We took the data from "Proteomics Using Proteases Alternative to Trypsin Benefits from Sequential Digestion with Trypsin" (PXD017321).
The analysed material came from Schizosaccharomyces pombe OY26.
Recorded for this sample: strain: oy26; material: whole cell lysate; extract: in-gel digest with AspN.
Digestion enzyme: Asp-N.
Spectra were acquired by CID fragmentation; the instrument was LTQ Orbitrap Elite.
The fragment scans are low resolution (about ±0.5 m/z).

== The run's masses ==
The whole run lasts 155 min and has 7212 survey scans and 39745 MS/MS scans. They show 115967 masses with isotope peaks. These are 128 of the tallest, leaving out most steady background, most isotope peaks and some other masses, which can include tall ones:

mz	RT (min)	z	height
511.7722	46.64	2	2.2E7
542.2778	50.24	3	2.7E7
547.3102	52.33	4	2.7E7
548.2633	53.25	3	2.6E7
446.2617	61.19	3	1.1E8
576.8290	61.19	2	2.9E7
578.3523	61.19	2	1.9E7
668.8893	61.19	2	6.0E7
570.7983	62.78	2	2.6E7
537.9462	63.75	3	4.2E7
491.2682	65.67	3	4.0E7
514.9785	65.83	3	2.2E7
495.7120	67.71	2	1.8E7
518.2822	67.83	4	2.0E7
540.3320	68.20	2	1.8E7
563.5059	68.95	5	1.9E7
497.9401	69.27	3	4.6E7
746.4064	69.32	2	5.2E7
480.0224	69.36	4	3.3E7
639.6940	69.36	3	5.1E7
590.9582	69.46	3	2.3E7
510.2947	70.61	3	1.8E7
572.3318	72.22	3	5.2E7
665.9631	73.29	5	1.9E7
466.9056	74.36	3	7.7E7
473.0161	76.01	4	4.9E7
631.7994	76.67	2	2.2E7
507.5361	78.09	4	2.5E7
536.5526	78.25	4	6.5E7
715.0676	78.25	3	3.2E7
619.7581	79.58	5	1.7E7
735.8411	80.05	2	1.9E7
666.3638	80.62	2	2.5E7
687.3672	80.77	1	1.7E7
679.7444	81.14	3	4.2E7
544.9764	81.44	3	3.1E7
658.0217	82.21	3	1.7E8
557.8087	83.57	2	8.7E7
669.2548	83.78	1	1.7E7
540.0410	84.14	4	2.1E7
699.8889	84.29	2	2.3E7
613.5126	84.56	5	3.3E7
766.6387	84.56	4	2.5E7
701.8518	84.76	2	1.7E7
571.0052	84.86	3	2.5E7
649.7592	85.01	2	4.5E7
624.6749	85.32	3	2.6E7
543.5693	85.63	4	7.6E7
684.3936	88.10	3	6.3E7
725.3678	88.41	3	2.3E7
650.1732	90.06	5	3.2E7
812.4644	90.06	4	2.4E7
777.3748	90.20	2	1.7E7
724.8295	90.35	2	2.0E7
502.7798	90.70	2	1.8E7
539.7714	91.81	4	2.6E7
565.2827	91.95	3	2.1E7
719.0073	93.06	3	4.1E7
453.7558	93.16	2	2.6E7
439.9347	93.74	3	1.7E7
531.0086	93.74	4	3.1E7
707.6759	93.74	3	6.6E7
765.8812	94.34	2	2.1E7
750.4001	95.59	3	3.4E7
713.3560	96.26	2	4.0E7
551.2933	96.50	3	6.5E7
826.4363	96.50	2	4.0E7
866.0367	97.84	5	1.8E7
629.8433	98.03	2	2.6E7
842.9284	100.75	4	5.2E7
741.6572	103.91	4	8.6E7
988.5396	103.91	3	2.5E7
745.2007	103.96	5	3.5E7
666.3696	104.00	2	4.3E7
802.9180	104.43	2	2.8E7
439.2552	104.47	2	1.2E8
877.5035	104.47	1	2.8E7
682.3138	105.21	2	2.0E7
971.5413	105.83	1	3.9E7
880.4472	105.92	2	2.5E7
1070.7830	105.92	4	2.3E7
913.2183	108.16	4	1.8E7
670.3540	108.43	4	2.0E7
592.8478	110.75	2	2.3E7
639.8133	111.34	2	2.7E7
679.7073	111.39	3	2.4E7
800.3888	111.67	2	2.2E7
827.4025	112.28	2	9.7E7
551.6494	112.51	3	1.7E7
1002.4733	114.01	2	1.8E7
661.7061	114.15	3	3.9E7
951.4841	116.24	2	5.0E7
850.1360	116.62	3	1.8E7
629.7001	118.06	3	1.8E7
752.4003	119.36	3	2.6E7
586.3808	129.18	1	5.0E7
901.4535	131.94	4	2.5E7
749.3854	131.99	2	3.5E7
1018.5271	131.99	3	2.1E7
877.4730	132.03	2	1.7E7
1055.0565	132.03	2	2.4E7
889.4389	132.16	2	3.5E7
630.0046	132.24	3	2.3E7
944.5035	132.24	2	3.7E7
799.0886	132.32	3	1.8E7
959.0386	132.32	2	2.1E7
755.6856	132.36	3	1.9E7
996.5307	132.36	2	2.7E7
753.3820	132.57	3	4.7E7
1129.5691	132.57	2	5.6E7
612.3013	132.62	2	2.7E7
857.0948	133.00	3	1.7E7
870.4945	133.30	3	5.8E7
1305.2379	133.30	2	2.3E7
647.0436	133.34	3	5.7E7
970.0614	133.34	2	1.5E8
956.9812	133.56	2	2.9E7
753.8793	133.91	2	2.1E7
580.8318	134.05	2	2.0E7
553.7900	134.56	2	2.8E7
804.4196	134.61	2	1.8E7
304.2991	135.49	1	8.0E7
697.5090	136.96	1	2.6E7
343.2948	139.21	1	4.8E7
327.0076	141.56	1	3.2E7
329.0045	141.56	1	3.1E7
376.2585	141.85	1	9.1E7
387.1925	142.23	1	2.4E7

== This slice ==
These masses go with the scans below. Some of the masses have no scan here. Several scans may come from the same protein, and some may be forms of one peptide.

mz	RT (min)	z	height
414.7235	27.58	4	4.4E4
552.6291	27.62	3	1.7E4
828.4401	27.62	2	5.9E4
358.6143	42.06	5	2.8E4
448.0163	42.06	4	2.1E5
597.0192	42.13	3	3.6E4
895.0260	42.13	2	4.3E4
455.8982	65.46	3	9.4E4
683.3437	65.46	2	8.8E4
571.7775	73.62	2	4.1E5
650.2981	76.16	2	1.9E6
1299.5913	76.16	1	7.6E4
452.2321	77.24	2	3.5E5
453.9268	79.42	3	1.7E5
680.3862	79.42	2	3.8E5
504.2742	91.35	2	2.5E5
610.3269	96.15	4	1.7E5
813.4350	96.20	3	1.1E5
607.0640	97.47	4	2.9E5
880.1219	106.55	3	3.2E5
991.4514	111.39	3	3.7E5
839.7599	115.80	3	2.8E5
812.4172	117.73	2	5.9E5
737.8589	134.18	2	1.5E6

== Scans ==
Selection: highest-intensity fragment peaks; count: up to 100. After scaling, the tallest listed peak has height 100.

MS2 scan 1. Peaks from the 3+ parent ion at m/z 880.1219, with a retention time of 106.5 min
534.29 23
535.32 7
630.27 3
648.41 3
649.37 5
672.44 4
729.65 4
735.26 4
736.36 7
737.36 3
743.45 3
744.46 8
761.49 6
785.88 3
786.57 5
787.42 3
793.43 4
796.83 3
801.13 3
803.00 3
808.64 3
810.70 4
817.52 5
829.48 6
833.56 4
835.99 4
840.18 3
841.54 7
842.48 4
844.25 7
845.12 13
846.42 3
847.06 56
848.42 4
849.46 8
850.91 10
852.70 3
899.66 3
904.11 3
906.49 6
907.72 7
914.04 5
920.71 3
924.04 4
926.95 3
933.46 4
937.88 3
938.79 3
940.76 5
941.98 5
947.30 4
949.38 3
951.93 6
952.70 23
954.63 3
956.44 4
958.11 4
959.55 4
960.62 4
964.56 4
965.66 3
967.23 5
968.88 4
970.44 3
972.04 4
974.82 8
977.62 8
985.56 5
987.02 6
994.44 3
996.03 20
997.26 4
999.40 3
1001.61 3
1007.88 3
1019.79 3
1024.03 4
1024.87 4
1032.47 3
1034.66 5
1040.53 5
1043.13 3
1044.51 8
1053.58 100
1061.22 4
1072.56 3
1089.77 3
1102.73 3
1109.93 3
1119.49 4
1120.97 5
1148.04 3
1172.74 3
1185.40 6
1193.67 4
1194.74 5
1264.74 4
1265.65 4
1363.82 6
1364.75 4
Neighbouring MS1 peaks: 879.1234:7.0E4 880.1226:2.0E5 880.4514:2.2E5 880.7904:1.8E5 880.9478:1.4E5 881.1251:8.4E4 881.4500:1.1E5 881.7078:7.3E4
Sequences that fit:
#1 DGLTRYYPQAVVKQLGLSDPPSYA - high, 99%
Peak labels: 534.29 [y5], 535.32 [y5 13C], 649.37 [y6], 736.36 [y7], 737.36 [y7 13C], 849.46 [y8], 850.91 [b23+++], 906.49 [y9], 996.03 [b18++], 1044.51 [b19-H2O++ or b19-NH3++], 1264.74 [b11], 1265.65 [b11 13C], 1363.82 [b12], 1364.75 [b12 13C]

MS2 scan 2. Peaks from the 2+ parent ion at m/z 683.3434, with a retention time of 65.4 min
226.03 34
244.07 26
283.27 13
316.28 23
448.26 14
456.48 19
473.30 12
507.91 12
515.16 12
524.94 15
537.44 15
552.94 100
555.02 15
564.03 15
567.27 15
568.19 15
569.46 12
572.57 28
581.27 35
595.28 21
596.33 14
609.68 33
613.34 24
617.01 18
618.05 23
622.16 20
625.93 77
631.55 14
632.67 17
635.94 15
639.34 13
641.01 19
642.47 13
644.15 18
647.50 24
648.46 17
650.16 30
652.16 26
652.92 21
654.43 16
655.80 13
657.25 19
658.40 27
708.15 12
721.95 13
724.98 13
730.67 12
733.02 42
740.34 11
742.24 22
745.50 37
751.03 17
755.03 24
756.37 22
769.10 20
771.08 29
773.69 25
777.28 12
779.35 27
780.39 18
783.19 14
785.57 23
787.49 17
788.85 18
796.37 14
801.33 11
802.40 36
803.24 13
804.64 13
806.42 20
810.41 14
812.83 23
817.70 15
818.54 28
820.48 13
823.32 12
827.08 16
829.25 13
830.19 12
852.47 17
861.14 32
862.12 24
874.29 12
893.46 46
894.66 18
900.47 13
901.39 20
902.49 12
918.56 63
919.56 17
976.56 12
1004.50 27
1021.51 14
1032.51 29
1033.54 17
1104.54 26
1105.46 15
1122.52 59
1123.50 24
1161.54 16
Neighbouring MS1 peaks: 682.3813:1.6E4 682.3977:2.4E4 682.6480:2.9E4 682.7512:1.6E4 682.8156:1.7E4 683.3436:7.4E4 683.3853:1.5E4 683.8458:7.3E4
Sequences that fit:
#1 DKTQGKFINEW - high, 99%
Peak labels: 226.03 [b2-H2O], 244.07 [b2], 448.26 [y3], 473.30 [b4], 552.94 [y9-H2O++], 581.27 [b10++], 625.93 [y10++], 658.40 [b6], 893.46 [y7], 894.66 [y7 13C], 900.47 [b8-H2O], 918.56 [b8], 919.56 [b8 13C], 1004.50 [y8-NH3 or a9], 1021.51 [y8], 1032.51 [b9], 1033.54 [b9 13C], 1104.54 [y9-H2O], 1105.46 [y9-H2O 13C], 1122.52 [y9], 1123.50 [y9 13C], 1161.54 [b10]

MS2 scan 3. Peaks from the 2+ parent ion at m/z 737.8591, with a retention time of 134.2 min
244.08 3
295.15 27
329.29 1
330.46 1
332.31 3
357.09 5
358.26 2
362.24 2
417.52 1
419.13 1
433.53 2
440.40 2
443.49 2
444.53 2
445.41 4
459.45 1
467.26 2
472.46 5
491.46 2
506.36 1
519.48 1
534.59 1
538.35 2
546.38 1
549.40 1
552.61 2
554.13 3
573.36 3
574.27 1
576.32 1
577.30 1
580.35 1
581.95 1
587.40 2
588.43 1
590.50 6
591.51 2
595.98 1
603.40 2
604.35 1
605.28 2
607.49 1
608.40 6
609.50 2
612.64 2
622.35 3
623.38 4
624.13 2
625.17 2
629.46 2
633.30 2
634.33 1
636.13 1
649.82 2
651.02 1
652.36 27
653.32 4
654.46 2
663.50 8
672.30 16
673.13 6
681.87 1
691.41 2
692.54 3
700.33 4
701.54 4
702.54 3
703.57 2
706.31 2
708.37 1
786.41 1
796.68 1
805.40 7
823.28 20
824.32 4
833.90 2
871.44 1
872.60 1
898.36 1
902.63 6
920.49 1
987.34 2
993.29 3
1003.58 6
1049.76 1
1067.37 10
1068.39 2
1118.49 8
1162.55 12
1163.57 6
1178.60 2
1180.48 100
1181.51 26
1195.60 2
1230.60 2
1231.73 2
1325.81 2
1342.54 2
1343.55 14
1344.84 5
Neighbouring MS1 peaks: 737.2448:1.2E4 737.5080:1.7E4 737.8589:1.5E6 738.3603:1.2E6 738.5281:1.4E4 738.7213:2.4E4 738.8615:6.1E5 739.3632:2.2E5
Sequences that fit:
#1 DAGIDTYSPFIYL - high, 99%
Peak labels: 244.08 [b3], 295.15 [y2], 357.09 [b4], 652.36 [y5], 653.32 [y5 13C], 805.40 [b8-H2O], 823.28 [b8], 824.32 [b8 13C], 1003.58 [y8], 1067.37 [b10], 1068.39 [b10 13C], 1118.49 [y9], 1162.55 [b11-H2O], 1163.57 [b11-H2O 13C], 1180.48 [b11], 1181.51 [b11 13C], 1343.55 [b12]

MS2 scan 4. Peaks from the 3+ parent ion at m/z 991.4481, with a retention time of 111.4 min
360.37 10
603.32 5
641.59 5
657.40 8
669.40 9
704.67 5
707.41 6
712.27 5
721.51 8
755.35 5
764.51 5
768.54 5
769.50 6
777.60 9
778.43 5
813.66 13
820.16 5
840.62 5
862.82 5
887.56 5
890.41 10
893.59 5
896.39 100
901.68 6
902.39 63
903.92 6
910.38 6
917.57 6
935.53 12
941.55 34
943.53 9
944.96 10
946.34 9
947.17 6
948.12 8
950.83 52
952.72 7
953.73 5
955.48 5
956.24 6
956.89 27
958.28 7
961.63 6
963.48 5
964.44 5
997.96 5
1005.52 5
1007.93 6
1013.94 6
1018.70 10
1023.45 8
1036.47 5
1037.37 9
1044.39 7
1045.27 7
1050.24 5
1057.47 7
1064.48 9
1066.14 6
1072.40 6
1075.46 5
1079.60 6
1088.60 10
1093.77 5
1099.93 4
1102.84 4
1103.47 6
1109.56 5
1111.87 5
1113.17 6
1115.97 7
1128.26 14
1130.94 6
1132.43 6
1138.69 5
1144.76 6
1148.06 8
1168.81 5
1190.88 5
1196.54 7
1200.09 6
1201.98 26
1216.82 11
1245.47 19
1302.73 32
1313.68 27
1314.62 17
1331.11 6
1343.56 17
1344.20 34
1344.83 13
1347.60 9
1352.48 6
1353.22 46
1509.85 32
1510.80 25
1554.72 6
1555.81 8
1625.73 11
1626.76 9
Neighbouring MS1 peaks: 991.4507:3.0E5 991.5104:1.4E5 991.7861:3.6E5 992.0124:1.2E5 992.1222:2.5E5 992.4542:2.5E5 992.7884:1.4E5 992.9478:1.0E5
Sequences that fit:
#1 DFFATWC[+57.0215]GPC[+57.0215]KAIAPKFEQFSNTYS - high, 99%
Peak labels: 721.51 [b12++], 777.60 [b13++], 813.66 [b14++], 902.39 [b23+++], 910.38 [b7-H2O], 946.34 [y16++], 1064.48 [b9-H2O or b18++], 1128.26 [b19++], 1201.98 [b20++], 1245.47 [b21++], 1343.56 [b23-H2O++], 1347.60 [y11], 1554.72 [b13], 1555.81 [b13 13C], 1625.73 [b14], 1626.76 [b14 13C]

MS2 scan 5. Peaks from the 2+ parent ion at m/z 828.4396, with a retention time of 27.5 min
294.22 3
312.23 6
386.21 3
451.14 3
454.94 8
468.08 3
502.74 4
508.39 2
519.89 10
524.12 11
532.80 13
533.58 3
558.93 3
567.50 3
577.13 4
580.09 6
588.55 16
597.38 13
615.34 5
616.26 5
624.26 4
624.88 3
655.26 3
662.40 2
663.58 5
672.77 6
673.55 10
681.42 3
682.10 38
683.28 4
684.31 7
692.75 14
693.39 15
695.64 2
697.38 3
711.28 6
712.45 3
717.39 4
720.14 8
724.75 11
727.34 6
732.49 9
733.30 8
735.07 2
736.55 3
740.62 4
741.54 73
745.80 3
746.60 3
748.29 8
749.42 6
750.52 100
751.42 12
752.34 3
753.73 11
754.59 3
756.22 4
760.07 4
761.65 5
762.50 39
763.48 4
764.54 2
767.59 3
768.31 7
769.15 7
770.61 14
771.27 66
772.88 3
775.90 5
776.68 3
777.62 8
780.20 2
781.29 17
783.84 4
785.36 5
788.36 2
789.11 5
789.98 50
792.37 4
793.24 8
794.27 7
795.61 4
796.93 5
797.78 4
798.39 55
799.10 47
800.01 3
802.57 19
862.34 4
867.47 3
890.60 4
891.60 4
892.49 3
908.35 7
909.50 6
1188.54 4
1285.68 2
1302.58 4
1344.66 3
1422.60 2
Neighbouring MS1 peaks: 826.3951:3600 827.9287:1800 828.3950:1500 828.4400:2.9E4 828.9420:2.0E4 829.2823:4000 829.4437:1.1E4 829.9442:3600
Sequences that fit:
#1 DAFEERPSKKRHR - fairly high, 95%
Peak labels: 294.22 [y2-H2O], 312.23 [y2], 524.12 [y8-H2O++], 532.80 [y8++], 588.55 [y9-H2O++], 597.38 [y9++], 724.75 [y5], 732.49 [b12-H2O++], 741.54 [b12++], 748.29 [b6], 771.27 [y12++], 890.60 [y7-H2O], 891.60 [y7-NH3], 892.49 [y7-NH3 13C], 1188.54 [b10], 1344.66 [b11]

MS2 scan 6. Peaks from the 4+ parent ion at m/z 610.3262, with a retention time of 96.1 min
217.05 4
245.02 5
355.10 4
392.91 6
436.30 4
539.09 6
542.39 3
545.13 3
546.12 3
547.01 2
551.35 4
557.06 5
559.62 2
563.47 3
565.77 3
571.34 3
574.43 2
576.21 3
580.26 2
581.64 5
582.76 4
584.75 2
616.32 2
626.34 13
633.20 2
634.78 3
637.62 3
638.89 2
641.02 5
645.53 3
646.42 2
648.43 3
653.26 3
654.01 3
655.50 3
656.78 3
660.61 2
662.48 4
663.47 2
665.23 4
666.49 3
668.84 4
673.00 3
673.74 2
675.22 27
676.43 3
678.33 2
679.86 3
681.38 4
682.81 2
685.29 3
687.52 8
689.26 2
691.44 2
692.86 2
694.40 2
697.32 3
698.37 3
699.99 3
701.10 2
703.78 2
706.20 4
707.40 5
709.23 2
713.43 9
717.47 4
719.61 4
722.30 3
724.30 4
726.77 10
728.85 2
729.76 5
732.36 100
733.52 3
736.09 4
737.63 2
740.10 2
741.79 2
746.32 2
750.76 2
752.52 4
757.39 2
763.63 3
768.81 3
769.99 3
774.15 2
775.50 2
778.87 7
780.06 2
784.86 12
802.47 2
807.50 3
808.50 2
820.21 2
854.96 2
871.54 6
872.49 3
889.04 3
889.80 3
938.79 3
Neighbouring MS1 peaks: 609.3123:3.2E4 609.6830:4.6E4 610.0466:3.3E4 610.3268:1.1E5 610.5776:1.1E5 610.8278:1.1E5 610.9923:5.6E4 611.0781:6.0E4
Sequences that fit:
#1 DEGNFVYLRLNFVSPGQIGGKK - high, 99%
Peak labels: 626.34 [y17+++], 675.22 [y18+++], 687.52 [y7], 713.43 [y19+++], 726.77 [b12-NH3++ or y20-NH3+++], 732.36 [y20+++], 784.86 [b13++], 871.54 [y9], 872.49 [y9 13C]

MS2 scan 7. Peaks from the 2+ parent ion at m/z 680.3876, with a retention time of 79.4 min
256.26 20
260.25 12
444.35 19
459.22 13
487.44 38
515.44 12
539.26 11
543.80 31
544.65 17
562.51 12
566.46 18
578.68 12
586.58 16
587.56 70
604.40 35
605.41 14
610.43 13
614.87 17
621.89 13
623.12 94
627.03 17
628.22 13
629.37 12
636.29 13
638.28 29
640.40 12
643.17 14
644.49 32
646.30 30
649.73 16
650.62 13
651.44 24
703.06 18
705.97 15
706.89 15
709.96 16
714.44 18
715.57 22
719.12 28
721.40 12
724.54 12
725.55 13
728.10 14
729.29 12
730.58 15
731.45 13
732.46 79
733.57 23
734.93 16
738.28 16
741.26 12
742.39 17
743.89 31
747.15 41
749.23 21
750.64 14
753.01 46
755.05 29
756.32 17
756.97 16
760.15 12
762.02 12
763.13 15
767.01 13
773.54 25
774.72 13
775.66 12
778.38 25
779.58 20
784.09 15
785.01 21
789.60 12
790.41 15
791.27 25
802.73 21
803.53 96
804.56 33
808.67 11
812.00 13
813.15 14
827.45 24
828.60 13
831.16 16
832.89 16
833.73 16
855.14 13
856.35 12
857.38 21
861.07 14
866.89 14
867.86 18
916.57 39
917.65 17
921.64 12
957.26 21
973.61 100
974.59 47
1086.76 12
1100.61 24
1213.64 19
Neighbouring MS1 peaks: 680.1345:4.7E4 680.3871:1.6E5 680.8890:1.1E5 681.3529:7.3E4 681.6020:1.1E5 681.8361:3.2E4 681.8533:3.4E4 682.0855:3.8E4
Sequences that fit:
#1 DASLGLAKC[+57.0215]LAIK - high, 99%
Peak labels: 260.25 [y2], 444.35 [y4], 487.44 [y9++], 543.80 [y10++], 587.56 [y11++], 604.40 [y5], 605.41 [y5 13C], 623.12 [y12++], 732.46 [y6], 733.57 [y6 13C], 803.53 [y7], 804.56 [y7 13C], 916.57 [y8], 917.65 [y8 13C], 973.61 [y9], 974.59 [y9 13C], 1086.76 [y10], 1100.61 [b11], 1213.64 [b12]

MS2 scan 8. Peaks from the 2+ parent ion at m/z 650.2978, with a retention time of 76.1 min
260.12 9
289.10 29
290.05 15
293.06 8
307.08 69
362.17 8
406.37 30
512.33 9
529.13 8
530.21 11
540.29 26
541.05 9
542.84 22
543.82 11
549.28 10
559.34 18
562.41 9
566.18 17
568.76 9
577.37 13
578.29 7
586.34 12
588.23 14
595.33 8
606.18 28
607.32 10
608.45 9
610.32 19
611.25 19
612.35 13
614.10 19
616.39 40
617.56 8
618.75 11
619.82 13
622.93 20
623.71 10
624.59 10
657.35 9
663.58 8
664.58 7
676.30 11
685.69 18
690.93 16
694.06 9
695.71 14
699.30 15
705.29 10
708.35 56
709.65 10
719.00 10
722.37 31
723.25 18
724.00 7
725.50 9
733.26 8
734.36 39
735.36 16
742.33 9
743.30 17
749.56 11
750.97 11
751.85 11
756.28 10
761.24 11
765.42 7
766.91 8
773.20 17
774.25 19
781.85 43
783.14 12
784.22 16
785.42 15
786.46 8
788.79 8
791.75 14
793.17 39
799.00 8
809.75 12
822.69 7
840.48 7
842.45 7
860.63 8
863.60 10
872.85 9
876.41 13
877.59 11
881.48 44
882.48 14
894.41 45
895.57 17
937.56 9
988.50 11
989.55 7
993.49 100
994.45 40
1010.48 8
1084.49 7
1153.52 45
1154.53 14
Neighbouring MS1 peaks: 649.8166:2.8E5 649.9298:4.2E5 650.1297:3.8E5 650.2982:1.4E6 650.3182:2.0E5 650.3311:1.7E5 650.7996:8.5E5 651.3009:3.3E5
Sequences that fit:
#1 DSSEFKSIVC[+57.0215]Q - high, 99%
Peak labels: 289.10 [y2-H2O], 307.08 [y2], 549.28 [y9++], 566.18 [b5], 588.23 [y5-H2O], 606.18 [y5], 607.32 [y5 13C], 676.30 [b6-H2O], 734.36 [y6], 735.36 [y6 13C], 876.41 [b8-H2O], 881.48 [y7], 882.48 [y7 13C], 894.41 [b8], 895.57 [b8 13C], 993.49 [b9], 994.45 [b9 13C], 1010.48 [y8], 1153.52 [b10], 1154.53 [b10 13C]

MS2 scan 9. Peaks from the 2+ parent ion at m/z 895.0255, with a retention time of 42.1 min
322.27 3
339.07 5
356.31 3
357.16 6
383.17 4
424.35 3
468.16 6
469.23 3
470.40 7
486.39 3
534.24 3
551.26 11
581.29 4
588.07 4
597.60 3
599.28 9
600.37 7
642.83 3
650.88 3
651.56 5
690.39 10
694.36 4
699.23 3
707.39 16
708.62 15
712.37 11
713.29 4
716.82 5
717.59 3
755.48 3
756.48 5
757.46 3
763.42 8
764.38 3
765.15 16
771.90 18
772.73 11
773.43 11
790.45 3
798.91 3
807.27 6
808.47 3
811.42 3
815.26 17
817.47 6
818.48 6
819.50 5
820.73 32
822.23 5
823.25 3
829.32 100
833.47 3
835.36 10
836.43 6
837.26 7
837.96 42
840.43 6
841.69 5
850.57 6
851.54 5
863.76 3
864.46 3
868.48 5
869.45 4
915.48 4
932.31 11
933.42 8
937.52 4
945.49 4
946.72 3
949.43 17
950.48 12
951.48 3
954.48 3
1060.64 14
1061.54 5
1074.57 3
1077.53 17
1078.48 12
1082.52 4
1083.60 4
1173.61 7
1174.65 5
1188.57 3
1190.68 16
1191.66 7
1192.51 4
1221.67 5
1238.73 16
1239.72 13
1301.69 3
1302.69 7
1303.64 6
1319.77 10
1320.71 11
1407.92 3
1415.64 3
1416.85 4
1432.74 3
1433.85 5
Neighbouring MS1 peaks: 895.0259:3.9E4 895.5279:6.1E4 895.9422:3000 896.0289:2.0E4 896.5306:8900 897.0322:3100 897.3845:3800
Sequences that fit:
#1 DKLIEIKNKRPAHIN - high, 99%
Peak labels: 339.07 [b3-H2O], 357.16 [b3], 383.17 [y3], 470.40 [b4], 534.24 [y5-NH3], 551.26 [y5], 581.29 [b5-H2O], 599.28 [b5], 690.39 [y6-NH3], 694.36 [b6-H2O], 707.39 [y6], 712.37 [b6], 713.29 [b6 13C], 773.43 [y13++], 817.47 [y7-H2O], 829.32 [b14++], 835.36 [y7], 836.43 [y7 13C], 837.96 [y14++], 840.43 [b7], 937.52 [b8-NH3], 949.43 [y8], 950.48 [y8 13C], 954.48 [b8], 1060.64 [y9-NH3], 1061.54 [y9-NH3 13C], 1077.53 [y9], 1078.48 [y9 13C], 1173.61 [y10-NH3], 1174.65 [y10-NH3 13C], 1190.68 [y10], 1191.66 [y10 13C], 1221.67 [b10-NH3], 1238.73 [b10], 1239.72 [b10 13C], 1301.69 [y11-H2O], 1302.69 [y11-NH3], 1303.64 [y11-NH3 13C], 1319.77 [y11], 1432.74 [y12]

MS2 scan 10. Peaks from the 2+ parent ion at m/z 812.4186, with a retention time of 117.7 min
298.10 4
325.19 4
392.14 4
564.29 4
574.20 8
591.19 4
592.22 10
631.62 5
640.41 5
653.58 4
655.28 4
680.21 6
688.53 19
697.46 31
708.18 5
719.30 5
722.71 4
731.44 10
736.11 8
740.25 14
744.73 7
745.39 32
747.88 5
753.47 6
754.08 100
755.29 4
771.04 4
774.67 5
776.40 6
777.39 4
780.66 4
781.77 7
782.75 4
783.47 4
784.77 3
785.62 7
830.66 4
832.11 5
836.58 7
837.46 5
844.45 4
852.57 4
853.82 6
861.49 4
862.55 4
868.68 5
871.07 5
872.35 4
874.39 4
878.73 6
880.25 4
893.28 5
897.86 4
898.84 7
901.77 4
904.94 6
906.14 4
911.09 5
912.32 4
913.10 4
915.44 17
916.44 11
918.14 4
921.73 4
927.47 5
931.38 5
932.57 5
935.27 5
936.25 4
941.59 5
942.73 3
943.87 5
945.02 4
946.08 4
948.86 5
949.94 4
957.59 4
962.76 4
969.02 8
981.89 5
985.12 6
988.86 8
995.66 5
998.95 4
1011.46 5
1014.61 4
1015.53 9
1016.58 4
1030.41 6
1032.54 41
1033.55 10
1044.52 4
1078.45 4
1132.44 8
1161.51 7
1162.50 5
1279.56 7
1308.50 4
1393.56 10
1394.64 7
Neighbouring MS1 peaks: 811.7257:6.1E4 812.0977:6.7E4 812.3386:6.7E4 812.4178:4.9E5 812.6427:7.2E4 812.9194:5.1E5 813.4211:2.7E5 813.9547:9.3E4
Sequences that fit:
#1 DSIFEPVKSEFNLV - high, 99%
Peak labels: 298.10 [b3-H2O], 564.29 [a5], 574.20 [b5-H2O], 592.22 [b5], 688.53 [b12-H2O++], 697.46 [b12++], 754.08 [b13++], 916.44 [b8], 1014.61 [y9-H2O], 1015.53 [y9-NH3], 1016.58 [y9-NH3 13C], 1032.54 [y9], 1033.55 [y9 13C], 1132.44 [b10], 1161.51 [y10], 1162.50 [y10 13C], 1279.56 [b11], 1393.56 [b12], 1394.64 [b12 13C]

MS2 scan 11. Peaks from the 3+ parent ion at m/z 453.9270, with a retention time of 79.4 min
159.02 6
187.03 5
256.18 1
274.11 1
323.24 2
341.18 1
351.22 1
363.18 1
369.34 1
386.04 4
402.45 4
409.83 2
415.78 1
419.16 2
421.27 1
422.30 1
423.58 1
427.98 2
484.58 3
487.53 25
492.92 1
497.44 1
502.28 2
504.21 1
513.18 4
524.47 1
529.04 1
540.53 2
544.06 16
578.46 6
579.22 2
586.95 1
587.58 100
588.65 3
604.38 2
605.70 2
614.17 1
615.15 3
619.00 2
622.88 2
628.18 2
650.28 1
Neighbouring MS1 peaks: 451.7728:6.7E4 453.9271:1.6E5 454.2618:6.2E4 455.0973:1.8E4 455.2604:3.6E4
Same neutral mass as scan 7, at another charge and at about the same time. Shared peaks include that scan's y9++, y10++ and y11++.
Sequences that fit:
#1 DASLGLAKC[+57.0215]LAIK - high, 99%
Peak labels: 159.02 [a2], 187.03 [b2], 402.45 [y7++], 487.53 [y9++], 544.06 [y10++], 578.46 [y11-H2O++], 587.58 [y11++], 628.18 [b7]

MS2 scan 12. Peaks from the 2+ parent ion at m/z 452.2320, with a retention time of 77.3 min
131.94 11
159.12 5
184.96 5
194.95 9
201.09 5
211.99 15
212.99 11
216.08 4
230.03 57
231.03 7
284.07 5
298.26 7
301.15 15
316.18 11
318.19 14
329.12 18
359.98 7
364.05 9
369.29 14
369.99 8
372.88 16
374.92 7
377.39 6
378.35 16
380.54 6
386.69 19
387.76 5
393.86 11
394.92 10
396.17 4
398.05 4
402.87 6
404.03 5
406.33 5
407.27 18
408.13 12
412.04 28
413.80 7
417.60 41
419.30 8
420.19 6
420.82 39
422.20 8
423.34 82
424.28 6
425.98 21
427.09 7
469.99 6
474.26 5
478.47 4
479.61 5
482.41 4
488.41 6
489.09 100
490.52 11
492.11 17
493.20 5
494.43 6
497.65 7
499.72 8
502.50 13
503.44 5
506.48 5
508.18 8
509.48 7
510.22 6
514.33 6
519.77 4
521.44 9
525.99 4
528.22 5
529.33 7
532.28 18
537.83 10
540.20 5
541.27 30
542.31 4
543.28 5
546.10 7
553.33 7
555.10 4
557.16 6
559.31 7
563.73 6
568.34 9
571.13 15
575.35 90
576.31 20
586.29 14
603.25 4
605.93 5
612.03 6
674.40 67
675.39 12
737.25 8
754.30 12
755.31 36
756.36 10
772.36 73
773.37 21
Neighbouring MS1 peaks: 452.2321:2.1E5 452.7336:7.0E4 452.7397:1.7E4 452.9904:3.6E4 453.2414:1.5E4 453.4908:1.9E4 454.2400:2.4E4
Sequences that fit:
#1 DNVKEWL - high, 99%
Peak labels: 159.12 [Imm-W], 211.99 [b2-H2O], 230.03 [b2], 301.15 [a3], 318.19 [y2], 329.12 [b3], 568.34 [b5-H2O], 575.35 [y4], 576.31 [y4 13C], 586.29 [b5], 674.40 [y5], 675.39 [y5 13C], 754.30 [b6-H2O], 755.31 [b6-NH3], 756.36 [b6-NH3 13C], 772.36 [b6], 773.37 [b6 13C]

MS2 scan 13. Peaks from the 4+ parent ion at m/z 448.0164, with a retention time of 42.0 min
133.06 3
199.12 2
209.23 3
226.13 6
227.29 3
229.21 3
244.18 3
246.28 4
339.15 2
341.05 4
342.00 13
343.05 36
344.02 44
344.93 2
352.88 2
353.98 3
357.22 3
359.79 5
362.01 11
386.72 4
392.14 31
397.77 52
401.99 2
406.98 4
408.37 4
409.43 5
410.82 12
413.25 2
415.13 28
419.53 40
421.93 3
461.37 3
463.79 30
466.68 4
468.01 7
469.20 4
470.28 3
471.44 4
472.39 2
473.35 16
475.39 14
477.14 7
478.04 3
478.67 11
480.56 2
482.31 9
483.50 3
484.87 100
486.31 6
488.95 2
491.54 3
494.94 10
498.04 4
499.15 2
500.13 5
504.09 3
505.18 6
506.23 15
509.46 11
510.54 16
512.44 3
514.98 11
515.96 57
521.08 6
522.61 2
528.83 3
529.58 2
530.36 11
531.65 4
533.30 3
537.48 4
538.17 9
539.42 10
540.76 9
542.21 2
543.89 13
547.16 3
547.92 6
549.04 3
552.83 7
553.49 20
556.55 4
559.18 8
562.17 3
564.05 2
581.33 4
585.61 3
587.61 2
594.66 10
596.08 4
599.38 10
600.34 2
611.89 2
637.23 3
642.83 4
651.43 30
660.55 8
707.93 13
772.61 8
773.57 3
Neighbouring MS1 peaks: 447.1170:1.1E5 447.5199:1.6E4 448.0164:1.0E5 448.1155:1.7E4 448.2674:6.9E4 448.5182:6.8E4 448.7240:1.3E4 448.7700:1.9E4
Sequences that fit:
#1 DKLIEIKNKRPAHIN - high, 99%
Peak labels: 133.06 [y1], 244.18 [b2], 357.22 [b3], 397.77 [y10+++], 475.39 [y8++], 478.67 [y12+++], 539.42 [y9++], 599.38 [b5], 600.34 [b5 13C], 651.43 [y11-H2O++], 707.93 [y12-H2O++]

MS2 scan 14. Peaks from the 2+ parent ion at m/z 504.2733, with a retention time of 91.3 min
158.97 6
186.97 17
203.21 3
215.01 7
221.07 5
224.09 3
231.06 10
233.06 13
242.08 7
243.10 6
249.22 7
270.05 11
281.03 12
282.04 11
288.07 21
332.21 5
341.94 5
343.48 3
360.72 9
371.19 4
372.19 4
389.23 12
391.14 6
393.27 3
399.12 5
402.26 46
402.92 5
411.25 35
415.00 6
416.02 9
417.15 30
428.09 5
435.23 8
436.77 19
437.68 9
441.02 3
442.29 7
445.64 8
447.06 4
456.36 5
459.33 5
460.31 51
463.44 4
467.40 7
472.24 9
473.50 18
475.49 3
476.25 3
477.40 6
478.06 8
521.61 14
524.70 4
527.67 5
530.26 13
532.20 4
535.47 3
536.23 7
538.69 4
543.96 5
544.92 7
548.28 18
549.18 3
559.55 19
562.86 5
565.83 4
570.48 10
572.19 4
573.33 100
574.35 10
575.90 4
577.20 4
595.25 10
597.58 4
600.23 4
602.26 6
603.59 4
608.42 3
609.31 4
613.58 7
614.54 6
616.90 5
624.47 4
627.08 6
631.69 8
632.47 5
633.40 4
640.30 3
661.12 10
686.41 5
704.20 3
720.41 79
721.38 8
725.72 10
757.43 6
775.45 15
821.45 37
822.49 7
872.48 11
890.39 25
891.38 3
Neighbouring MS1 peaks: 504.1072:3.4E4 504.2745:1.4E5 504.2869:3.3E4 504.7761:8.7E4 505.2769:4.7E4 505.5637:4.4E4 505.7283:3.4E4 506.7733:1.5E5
Sequences that fit:
#1 DATFIKVDV - high, 99%
Peak labels: 158.97 [a2], 186.97 [b2], 233.06 [y2], 270.05 [b3-H2O], 288.07 [b3], 332.21 [y3], 360.72 [y6++], 402.26 [y7-H2O++], 411.25 [y7++], 417.15 [b4-H2O], 435.23 [b4], 442.29 [y4-H2O], 460.31 [y4], 530.26 [b5-H2O], 548.28 [b5], 549.18 [b5 13C], 573.33 [y5], 574.35 [y5 13C], 720.41 [y6], 721.38 [y6 13C], 757.43 [b7-H2O], 775.45 [b7], 821.45 [y7], 822.49 [y7 13C], 872.48 [b8-H2O], 890.39 [b8], 891.38 [b8 13C]

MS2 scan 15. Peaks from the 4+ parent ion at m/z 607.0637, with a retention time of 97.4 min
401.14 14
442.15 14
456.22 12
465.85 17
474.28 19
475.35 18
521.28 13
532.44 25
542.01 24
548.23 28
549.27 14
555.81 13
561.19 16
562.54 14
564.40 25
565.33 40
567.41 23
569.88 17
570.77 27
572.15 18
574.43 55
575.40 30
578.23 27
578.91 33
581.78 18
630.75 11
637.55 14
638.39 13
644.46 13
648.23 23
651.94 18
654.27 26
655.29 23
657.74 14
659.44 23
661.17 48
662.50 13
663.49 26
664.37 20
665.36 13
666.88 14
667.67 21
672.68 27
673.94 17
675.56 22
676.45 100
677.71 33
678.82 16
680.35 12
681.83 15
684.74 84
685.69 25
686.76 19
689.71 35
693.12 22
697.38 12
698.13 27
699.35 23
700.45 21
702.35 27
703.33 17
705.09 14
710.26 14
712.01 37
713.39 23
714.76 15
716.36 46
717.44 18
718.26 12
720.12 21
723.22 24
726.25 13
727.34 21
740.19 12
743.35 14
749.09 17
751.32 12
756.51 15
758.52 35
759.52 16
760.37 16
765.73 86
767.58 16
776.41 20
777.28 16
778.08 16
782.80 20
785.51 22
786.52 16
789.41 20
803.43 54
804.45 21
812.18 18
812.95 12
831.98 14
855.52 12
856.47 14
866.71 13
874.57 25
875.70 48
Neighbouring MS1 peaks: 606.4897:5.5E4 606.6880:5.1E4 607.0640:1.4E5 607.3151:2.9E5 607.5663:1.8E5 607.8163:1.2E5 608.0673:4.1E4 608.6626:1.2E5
Sequences that fit:
#1 DREFKSFAEKIAEASEGRIEL - high, 99%
Peak labels: 401.14 [b3], 548.23 [b4], 676.45 [b11++ or b5], 684.74 [b18+++], 712.01 [b12++], 716.36 [y6], 717.44 [y6 13C], 758.52 [y14++], 765.73 [b20+++], 776.41 [b13++], 803.43 [y7], 804.45 [y7 13C], 831.98 [y15++], 875.70 [y16++]

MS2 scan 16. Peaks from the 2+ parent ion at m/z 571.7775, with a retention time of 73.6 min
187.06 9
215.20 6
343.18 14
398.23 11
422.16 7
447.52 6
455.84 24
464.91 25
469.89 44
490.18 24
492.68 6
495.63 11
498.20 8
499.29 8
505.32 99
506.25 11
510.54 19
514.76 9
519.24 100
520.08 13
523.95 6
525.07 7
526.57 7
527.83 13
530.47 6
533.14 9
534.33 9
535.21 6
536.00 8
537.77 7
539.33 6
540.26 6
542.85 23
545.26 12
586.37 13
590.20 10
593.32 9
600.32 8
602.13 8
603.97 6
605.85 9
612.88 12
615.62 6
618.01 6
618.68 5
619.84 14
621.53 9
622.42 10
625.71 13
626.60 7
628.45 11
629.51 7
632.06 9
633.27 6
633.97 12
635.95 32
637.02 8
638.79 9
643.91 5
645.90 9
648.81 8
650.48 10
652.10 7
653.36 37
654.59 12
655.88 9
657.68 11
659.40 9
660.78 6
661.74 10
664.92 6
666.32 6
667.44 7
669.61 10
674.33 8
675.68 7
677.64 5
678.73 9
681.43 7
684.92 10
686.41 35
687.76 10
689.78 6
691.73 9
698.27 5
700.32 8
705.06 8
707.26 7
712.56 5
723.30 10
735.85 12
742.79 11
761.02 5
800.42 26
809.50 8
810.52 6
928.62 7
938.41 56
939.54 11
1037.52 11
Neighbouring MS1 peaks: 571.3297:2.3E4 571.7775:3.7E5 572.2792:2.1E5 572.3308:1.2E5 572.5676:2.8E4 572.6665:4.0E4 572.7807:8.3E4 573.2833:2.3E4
Sequences that fit:
#1 DVQFYREVS - high, 99%
Peak labels: 187.06 [a2 or y2-H2O], 215.20 [b2], 343.18 [b3], 464.91 [y7++], 469.89 [b7++], 490.18 [y4 or b4], 505.32 [y8-H2O++], 519.24 [b8++], 653.36 [y5], 800.42 [y6], 809.50 [b6], 938.41 [b7], 939.54 [b7 13C], 1037.52 [b8]

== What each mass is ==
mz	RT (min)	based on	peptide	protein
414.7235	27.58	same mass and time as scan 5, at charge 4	DAFEERPSKKRHR	spt16
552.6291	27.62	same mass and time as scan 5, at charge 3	DAFEERPSKKRHR	spt16
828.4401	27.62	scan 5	DAFEERPSKKRHR	spt16
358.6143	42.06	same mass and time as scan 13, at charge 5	DKLIEIKNKRPAHIN	spt16
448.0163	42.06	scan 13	DKLIEIKNKRPAHIN	spt16
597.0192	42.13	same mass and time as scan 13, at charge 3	DKLIEIKNKRPAHIN	spt16
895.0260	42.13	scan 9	DKLIEIKNKRPAHIN	spt16
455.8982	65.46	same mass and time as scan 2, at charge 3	DKTQGKFINEW	spt16
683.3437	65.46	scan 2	DKTQGKFINEW	spt16
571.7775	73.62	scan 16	DVQFYREVS	spt16
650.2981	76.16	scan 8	DSSEFKSIVC[+57.0215]Q	trx1
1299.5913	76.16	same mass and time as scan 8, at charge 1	DSSEFKSIVC[+57.0215]Q	trx1
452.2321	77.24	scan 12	DNVKEWL	spt16
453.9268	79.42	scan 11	DASLGLAKC[+57.0215]LAIK	spt16
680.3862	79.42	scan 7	DASLGLAKC[+57.0215]LAIK	spt16
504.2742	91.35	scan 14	DATFIKVDV	trx1
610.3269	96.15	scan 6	DEGNFVYLRLNFVSPGQIGGKK	spt16
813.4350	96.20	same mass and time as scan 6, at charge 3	DEGNFVYLRLNFVSPGQIGGKK	spt16
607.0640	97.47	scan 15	DREFKSFAEKIAEASEGRIEL	spt16
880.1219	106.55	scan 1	DGLTRYYPQAVVKQLGLSDPPSYA	SPBPB7E8.01
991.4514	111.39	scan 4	DFFATWC[+57.0215]GPC[+57.0215]KAIAPKFEQFSNTYS	trx1
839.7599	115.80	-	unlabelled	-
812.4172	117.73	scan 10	DSIFEPVKSEFNLV	spt16
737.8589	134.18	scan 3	DAGIDTYSPFIYL	SPBPB7E8.01

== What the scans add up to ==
- Scans 1 and 3: 2 peptides of Uncharacterized protein PB7E8.01 (SPBPB7E8.01, Q9C0V5). These scans cover residues 190-213 and 373-385 of its 569 residues.
- Scans 2, 5, 6, 7, 9, 10, 11, 12, 13, 15 and 16: 9 peptides of FACT complex subunit spt16 (spt16, O94267). These scans cover residues 139-176, 572-593, 650-664, 740-748, 784-804, 887-893 and 1007-1019 of its 1019 residues.
- Scans 4, 8 and 14: 3 peptides of Thioredoxin-1 (trx1, O14463). These scans cover residues 7-17 and 24-57 of its 103 residues.